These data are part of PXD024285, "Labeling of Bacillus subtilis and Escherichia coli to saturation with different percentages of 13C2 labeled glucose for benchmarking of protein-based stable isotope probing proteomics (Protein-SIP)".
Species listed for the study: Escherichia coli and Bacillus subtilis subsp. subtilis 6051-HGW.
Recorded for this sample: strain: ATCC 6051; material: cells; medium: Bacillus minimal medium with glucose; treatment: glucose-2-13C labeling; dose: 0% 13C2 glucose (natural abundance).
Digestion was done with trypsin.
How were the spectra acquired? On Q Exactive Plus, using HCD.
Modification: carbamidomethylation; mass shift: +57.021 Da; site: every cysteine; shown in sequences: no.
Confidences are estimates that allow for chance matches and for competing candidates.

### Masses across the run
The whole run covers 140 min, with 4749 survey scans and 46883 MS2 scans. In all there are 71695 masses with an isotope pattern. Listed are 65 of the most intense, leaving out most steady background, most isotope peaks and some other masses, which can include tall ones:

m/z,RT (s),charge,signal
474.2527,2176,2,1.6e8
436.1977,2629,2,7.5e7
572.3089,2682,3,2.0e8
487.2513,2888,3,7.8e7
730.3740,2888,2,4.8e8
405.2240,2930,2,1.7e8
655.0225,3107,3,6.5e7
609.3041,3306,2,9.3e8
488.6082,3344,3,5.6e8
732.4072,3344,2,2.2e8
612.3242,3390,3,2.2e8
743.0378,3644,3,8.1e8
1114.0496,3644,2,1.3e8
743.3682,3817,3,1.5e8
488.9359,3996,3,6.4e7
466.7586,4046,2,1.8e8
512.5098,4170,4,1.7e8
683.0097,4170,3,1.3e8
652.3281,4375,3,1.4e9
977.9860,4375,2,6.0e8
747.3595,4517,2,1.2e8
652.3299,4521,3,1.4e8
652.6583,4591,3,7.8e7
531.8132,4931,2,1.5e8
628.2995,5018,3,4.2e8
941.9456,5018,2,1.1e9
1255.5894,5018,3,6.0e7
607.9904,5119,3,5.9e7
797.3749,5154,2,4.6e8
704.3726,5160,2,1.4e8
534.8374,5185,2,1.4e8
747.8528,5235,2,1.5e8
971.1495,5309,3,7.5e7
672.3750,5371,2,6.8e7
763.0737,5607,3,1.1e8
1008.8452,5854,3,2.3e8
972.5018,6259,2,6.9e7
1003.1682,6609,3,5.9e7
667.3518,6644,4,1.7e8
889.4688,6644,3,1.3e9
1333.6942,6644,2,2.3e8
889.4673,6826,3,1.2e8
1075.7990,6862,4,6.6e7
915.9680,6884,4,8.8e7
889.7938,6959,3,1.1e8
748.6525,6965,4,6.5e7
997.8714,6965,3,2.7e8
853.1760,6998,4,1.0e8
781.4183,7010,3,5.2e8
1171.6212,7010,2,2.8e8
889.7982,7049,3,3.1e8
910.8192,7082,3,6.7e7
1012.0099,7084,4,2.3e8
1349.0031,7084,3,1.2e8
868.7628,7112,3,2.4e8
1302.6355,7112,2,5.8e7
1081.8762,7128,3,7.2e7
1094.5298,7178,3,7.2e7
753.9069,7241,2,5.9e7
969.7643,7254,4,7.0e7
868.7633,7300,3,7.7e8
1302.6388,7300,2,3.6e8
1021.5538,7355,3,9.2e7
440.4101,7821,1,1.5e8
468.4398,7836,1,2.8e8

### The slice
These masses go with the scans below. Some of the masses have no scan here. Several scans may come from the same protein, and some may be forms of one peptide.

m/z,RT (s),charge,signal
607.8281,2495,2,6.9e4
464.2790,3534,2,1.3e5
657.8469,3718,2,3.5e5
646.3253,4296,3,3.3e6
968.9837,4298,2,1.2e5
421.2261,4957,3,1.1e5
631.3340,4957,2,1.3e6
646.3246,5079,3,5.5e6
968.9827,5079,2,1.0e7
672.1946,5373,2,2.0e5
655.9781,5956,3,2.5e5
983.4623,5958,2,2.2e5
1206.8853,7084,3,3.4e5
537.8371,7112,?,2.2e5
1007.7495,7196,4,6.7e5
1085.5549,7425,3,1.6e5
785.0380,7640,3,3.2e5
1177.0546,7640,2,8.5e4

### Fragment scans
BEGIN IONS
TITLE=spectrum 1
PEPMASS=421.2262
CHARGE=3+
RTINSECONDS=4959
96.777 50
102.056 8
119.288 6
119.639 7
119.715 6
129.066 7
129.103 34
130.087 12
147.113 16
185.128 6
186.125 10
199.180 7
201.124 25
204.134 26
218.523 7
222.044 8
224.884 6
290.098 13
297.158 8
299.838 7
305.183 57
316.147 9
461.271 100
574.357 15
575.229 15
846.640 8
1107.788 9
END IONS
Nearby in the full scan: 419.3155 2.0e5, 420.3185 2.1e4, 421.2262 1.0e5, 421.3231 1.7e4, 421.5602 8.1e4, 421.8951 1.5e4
Proposed sequence: SSDLGDLIGVTGK
Certainty: 0.99
Alternatives: none
Ion assignments:
y1-H2O: 129.103
y1-NH3: 130.087
y1: 147.113
y2-H2O: 186.125
internal VT: 201.124
y2: 204.134
b3: 290.098
y3: 305.183
y5: 461.271
y6: 574.357
b6: 575.229

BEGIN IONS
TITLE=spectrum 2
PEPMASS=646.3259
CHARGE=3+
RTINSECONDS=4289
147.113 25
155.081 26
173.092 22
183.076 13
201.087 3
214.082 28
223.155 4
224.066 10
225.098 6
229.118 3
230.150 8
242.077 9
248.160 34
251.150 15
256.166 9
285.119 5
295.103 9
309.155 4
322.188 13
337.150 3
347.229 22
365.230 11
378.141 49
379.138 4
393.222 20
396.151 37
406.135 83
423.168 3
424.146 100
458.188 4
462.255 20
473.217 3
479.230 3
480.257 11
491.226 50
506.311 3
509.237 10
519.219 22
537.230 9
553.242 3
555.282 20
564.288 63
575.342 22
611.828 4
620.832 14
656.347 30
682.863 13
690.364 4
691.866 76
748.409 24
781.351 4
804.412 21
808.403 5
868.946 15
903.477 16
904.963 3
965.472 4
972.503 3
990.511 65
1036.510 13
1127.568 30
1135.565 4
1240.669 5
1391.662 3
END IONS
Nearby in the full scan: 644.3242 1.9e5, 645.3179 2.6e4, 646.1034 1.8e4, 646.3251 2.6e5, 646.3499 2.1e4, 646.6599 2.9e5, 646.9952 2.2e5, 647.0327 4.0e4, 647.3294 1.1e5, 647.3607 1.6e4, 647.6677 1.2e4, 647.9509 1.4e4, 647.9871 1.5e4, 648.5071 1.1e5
Proposed sequence: YEVYVVTTATNHPDSLK
Certainty: 0.85
Alternatives: none of these, probability 0.15
Ion assignments:
y1: 147.113
y3: 347.229
y4: 462.255
b4-H2O: 537.230
y13-H2O++: 682.863
y13++: 691.866
y9-NH3: 965.472
b10: 1127.568

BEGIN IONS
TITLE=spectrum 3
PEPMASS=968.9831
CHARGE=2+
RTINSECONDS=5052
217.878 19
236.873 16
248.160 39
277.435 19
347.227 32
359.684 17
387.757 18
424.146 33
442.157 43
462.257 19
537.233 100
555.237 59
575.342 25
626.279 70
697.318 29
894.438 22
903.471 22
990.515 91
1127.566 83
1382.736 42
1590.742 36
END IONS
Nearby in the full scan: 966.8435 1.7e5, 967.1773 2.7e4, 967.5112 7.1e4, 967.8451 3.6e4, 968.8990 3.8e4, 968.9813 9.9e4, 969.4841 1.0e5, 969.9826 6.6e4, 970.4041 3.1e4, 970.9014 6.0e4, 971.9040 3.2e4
Same neutral mass as scan 2, at another charge, but 13 min later. Shared peaks include that scan's b10, y3 and y4.
Proposed sequence: YEVYVVTTATNHPDSLK
Certainty: 0.90
Alternatives: none
Ion assignments:
y3: 347.227
y4: 462.257
b4-H2O: 537.233
b4: 555.237
y8-NH3: 894.438
b10: 1127.566
y13: 1382.736
b14: 1590.742

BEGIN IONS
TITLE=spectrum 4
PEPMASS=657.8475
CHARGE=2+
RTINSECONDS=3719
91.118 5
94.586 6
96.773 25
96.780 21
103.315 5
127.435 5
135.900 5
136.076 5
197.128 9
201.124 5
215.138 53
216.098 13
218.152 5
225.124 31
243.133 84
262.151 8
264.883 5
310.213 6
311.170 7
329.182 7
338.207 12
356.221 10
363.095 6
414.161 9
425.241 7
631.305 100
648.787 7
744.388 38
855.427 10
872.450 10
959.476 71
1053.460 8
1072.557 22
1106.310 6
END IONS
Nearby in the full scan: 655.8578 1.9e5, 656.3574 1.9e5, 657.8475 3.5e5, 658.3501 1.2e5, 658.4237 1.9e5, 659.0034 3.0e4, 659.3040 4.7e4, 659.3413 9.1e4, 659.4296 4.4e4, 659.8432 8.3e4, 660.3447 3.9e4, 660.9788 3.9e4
Proposed sequence: ELISQLPNSDAK
Certainty: 0.99
Alternatives: none
Ion assignments:
y2-NH3: 201.124
a2: 215.138
internal SQ: 216.098
y2: 218.152
b2-H2O: 225.124
b2: 243.133
internal ISQ-H2O: 311.170
internal ISQ: 329.182
b3-H2O: 338.207
b3: 356.221
internal PNSD: 414.161
b4-H2O: 425.241
y6: 631.305
y7: 744.388
y8-NH3: 855.427
y8: 872.450
y9: 959.476
y10: 1072.557

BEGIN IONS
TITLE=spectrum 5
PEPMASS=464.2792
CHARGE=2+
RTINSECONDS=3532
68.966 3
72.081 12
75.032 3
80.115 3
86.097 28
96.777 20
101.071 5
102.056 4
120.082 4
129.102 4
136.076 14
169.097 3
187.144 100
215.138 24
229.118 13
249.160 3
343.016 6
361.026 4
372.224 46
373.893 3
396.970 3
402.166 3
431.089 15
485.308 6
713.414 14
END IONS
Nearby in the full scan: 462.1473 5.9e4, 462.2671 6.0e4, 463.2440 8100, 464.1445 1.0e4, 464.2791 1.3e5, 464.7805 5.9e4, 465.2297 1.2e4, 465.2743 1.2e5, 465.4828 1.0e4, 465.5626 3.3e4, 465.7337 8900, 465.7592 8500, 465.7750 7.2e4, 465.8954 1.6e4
Proposed sequence: TIVEIPAGK
Certainty: 0.90
Alternatives: none
Ion assignments:
Imm-V: 72.081
Imm-L/I: 86.097
Imm-E: 102.056
y1-H2O: 129.102
internal PA: 169.097
a2: 187.144
b2: 215.138
internal VE: 229.118
y4: 372.224
y5: 485.308
y7: 713.414

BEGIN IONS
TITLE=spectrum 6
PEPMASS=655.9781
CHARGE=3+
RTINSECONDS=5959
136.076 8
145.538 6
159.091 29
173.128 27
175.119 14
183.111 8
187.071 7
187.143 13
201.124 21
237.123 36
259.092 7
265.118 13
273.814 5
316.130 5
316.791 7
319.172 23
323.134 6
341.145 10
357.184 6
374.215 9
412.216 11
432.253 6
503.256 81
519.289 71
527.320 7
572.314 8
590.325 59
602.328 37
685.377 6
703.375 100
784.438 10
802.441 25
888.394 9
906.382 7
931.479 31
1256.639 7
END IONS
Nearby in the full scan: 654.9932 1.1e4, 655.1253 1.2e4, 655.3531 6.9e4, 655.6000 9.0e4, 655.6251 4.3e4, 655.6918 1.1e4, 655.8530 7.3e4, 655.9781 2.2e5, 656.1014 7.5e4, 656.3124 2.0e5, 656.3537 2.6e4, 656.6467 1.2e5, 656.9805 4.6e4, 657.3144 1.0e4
Proposed sequence: EATGVDFWEEVTVEQAR
Certainty: 0.99
Alternatives: none
Ion assignments:
Imm-W: 159.091
internal VT-CO: 173.128
y1: 175.119
internal VT-H2O: 183.111
internal VT: 201.124
internal EE: 259.092
internal WE: 316.130
b4-H2O: 341.145
y3-NH3: 357.184
y3: 374.215
y4: 503.256
y5: 602.328
y6: 703.375
y7-H2O: 784.438
y7: 802.441
b8-H2O: 888.394
b8: 906.382
y8: 931.479

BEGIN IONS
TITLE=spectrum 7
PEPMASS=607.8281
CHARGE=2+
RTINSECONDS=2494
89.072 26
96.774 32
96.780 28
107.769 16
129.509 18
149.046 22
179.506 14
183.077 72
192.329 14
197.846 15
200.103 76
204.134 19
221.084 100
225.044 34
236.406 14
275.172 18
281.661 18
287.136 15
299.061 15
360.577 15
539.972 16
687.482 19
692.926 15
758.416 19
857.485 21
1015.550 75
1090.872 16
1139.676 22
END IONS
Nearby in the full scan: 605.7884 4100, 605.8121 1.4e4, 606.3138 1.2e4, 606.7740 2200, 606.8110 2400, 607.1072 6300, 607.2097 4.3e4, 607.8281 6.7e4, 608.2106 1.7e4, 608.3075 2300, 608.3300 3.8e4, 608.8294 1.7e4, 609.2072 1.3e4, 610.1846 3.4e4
Proposed sequence: AQSAVNQLQAGK
Certainty: 0.99
Alternatives: none
Ion assignments:
b2-NH3: 183.077
b2: 200.103
y2: 204.134
y3: 275.172
b3: 287.136
y7: 758.416
y8: 857.485
y10: 1015.550

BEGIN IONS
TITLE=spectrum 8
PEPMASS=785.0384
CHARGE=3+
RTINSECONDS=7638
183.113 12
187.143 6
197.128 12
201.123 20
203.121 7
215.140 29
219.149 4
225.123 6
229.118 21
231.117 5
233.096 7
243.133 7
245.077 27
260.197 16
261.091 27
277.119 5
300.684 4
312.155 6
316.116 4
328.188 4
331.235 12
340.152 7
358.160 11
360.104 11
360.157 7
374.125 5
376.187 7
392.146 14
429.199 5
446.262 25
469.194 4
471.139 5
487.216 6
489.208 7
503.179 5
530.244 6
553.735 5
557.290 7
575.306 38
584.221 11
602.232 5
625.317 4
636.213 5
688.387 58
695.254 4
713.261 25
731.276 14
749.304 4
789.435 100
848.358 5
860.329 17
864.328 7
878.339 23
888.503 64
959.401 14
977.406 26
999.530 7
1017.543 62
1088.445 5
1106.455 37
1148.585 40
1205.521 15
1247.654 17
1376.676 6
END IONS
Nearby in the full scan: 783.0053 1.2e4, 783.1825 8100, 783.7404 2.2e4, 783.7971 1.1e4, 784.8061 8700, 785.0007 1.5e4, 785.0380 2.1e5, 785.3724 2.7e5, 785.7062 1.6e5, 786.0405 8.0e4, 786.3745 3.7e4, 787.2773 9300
Proposed sequence: ELDEDEFVEVMEVTLEDALK
Certainty: 0.99
Alternatives: none
Ion assignments:
internal VT-H2O: 183.113
internal VT: 201.123
internal VM-CO: 203.121
a2: 215.140
b2-H2O: 225.123
internal LD: 229.118
internal VM: 231.117
internal ME-CO: 233.096
b2: 243.133
internal DE: 245.077
y2: 260.197
internal ME: 261.091
internal EF: 277.119
internal EDA: 316.116
internal VEV: 328.188
y3: 331.235
b3-H2O: 340.152
b3: 358.160
internal DED: 360.104
internal EVM: 360.157
internal EFV: 376.187
internal DEF: 392.146
internal LEDA: 429.199
y4: 446.262
b4-H2O: 469.194
y5-H2O: 557.290
y5: 575.306
b5-H2O: 584.221
b5: 602.232
y6: 688.387
b6-H2O: 713.261
b6: 731.276
y7: 789.435
b7-H2O: 860.329
b7: 878.339
y8: 888.503
b8-H2O: 959.401
b8: 977.406
y9-H2O: 999.530
y9: 1017.543
b9-H2O: 1088.445
b9: 1106.455
y10: 1148.585
b10: 1205.521
y11: 1247.654

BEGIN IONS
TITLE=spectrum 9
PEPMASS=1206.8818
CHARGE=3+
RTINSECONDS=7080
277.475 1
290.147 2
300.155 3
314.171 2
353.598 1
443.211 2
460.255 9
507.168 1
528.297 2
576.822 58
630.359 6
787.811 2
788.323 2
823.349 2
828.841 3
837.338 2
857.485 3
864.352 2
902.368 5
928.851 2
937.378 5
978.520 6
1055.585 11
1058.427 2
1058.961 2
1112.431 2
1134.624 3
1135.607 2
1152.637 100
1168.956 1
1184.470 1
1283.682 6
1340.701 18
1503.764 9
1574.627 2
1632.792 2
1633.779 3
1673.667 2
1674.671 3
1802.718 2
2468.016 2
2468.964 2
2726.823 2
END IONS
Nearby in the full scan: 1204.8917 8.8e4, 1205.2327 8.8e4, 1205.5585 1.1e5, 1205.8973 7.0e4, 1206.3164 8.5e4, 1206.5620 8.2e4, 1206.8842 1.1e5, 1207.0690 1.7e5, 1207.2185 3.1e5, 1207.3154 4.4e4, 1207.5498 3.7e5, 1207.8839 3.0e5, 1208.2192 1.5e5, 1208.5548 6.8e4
Proposed sequence: EAGNDEAHLMDEDFVEALEYGMPPTGGLGIGIDR
Certainty: 0.90
Alternatives: none
Ion assignments:
y2: 290.147
internal VEA: 300.155
internal EAL: 314.171
internal EALE: 443.211
y4: 460.255
y11++: 528.297
y12++: 576.822
y6: 630.359
b14++: 787.811
b15-NH3++: 828.841
b15++: 837.338
y9: 857.485
b17-NH3++: 928.851
b17++: 937.378
y11: 1055.585
b19++: 1058.427
y12-H2O: 1134.624
y12-NH3: 1135.607
y12: 1152.637
y13: 1283.682
y14: 1340.701
y15: 1503.764
b14: 1574.627
y16: 1632.792
b15: 1673.667
b15 M+1: 1674.671
b16: 1802.718

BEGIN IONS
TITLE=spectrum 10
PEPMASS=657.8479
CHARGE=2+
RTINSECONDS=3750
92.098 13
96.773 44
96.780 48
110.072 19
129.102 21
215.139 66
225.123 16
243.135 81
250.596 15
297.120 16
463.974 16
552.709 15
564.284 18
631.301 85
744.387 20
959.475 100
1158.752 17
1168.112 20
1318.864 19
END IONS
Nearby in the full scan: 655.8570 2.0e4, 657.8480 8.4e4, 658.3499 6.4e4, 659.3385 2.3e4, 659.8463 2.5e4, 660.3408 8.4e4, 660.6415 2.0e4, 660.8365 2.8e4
Same precursor as scan 4. Recurring here: scan 4's b2, y6, y7 and y9.
Proposed sequence: ELISQLPNSDAK
Certainty: 0.90
Alternatives: none
Ion assignments:
y1-H2O: 129.102
a2: 215.139
b2-H2O: 225.123
b2: 243.135
y6: 631.301
y7: 744.387
y9: 959.475

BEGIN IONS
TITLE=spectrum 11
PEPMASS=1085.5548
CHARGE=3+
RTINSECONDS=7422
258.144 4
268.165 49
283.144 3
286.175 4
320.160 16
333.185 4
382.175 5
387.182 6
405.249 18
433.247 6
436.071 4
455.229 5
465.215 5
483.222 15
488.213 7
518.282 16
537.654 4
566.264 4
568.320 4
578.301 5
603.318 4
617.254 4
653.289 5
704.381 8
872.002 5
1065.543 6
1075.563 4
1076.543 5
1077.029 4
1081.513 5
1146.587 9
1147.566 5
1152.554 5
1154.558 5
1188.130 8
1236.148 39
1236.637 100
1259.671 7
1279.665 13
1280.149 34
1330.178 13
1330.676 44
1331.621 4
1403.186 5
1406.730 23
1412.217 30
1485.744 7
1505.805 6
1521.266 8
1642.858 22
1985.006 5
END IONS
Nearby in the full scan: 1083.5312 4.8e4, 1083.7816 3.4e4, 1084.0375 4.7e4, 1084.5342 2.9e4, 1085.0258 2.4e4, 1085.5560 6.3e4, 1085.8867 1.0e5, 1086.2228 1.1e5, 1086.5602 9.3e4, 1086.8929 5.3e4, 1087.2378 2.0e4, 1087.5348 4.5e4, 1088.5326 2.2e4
Proposed sequence: ITAFYTSPGFADEIVHVFLAEELSVLEEK
Certainty: 0.90
Alternatives: none
Ion assignments:
y2-H2O: 258.144
b3-H2O: 268.165
b3: 286.175
internal TAF: 320.160
internal AFY: 382.175
y3-H2O: 387.182
a4: 405.249
b4: 433.247
internal TAFY: 483.222
internal PGFAD: 488.213
y4: 518.282
b5-H2O: 578.301
internal PGFADE: 617.254
y6: 704.381
y9: 1075.563
y10: 1146.587
y22++: 1236.148
y11: 1259.671
y23++: 1279.665
y24++: 1330.178
y25-NH3++: 1403.186
y12: 1406.730
y13: 1505.805
y14: 1642.858

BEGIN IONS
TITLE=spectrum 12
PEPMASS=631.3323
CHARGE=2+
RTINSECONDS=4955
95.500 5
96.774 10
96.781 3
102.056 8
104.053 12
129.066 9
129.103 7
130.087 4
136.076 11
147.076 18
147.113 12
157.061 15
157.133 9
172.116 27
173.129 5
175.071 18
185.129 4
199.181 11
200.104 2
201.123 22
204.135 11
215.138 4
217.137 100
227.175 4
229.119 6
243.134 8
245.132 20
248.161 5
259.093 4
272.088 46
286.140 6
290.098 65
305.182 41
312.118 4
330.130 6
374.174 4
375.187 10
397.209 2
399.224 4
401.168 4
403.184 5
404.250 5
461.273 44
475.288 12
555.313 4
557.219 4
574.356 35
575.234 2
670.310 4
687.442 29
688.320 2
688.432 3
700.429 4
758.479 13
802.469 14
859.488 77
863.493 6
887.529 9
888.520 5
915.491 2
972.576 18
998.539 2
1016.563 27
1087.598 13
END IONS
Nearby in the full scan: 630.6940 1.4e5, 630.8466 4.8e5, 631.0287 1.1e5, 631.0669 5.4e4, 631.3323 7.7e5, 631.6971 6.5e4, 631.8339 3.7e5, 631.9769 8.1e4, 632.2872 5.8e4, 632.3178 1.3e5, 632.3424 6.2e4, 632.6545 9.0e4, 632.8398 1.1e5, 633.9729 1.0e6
The same neutral mass as scan 1, in a different charge state and at about the same time. Shared peaks include that scan's b3, b6, y1, y2, y3, y5 and y6.
Proposed sequence: SSDLGDLIGVTGK
Certainty: 0.99
Alternatives: none
Ion assignments:
y1-H2O: 129.103
y1-NH3: 130.087
a2: 147.076
y1: 147.113
b2-H2O: 157.061
internal VT-CO: 173.129
b2: 175.071
internal LI-CO: 199.181
internal VT: 201.123
y2: 204.135
internal LI: 227.175
internal DL: 229.119
b3-H2O: 272.088
internal DLG: 286.140
b3: 290.098
y3: 305.182
a4: 375.187
internal LGDL: 399.224
internal DLGD: 401.168
b4: 403.184
y4: 404.250
y5: 461.273
b6-H2O: 557.219
y6: 574.356
b6: 575.234
b7-H2O: 670.310
y7: 687.442
b7: 688.320
y8: 802.469
y9: 859.488
y10: 972.576
y11: 1087.598
Likely interfering peptide: MIEEAIVNLTK (2+, m/z 630.85): b2 245.132, y2 248.161, b3 374.174, y4 475.288, y7 758.479, y9 1016.563

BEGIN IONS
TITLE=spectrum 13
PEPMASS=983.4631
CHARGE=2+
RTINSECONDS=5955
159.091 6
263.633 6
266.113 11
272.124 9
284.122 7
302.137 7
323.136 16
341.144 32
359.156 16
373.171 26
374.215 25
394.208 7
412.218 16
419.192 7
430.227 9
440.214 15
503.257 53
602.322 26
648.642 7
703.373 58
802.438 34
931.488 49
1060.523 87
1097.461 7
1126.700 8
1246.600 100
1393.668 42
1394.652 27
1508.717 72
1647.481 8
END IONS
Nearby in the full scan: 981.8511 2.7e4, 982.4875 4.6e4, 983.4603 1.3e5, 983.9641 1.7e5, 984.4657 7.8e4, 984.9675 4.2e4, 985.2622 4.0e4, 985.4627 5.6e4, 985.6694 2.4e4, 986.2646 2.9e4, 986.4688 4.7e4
Same neutral mass as scan 6, in a different charge state and at about the same time. The peaks in common include scan 6's y3, y4, y5, y6, y7 and y8.
Proposed sequence: EATGVDFWEEVTVEQAR
Certainty: 0.99
Alternatives: none
Ion assignments:
Imm-W: 159.091
internal GVD: 272.124
b3-H2O: 284.122
b3: 302.137
b4-H2O: 341.144
b4: 359.156
internal TGVD: 373.171
y3: 374.215
internal GVDF: 419.192
b5-H2O: 440.214
y4: 503.257
y5: 602.322
y6: 703.373
y7: 802.438
y8: 931.488
y9: 1060.523
y10: 1246.600
y11: 1393.668
y12: 1508.717

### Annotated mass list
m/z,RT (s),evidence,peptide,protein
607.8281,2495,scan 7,AQSAVNQLQAGK,epr
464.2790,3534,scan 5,TIVEIPAGK,nudF
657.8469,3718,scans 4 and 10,ELISQLPNSDAK,epr
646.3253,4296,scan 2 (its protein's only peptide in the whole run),YEVYVVTTATNHPDSLK,yorS (rests on one peptide)
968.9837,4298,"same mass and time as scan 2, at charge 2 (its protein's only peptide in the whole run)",YEVYVVTTATNHPDSLK,yorS (rests on one peptide)
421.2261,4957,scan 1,SSDLGDLIGVTGK,lysS
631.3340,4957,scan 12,SSDLGDLIGVTGK,lysS
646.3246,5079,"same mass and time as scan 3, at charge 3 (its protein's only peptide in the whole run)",YEVYVVTTATNHPDSLK,yorS (rests on one peptide)
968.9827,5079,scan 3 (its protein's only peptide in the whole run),YEVYVVTTATNHPDSLK,yorS (rests on one peptide)
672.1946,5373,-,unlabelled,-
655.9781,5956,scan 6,EATGVDFWEEVTVEQAR,lysS
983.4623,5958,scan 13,EATGVDFWEEVTVEQAR,lysS
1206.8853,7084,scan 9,EAGNDEAHLMDEDFVEALEYGMPPTGGLGIGIDR,lysS
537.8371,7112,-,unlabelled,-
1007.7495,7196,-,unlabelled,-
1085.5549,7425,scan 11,ITAFYTSPGFADEIVHVFLAEELSVLEEK,nudF
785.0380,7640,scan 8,ELDEDEFVEVMEVTLEDALK,nudF
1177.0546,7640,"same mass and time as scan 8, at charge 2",ELDEDEFVEVMEVTLEDALK,nudF

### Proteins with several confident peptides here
- Scans 1, 6, 9, 12 and 13: 3 peptides of Lysine--tRNA ligase (lysS, P37477). These scans cover residues 111-123, 331-347 and 443-476 of its 499 residues.
- Scans 4, 7 and 10: 2 peptides of Minor extracellular protease Epr (epr, P16396). These scans cover residues 411-422 and 561-572 of its 645 residues.
- Scans 5, 8 and 11: 3 peptides of ADP-ribose pyrophosphatase (nudF, P54570). These scans cover residues 70-78, 107-135 and 137-156 of its 185 residues.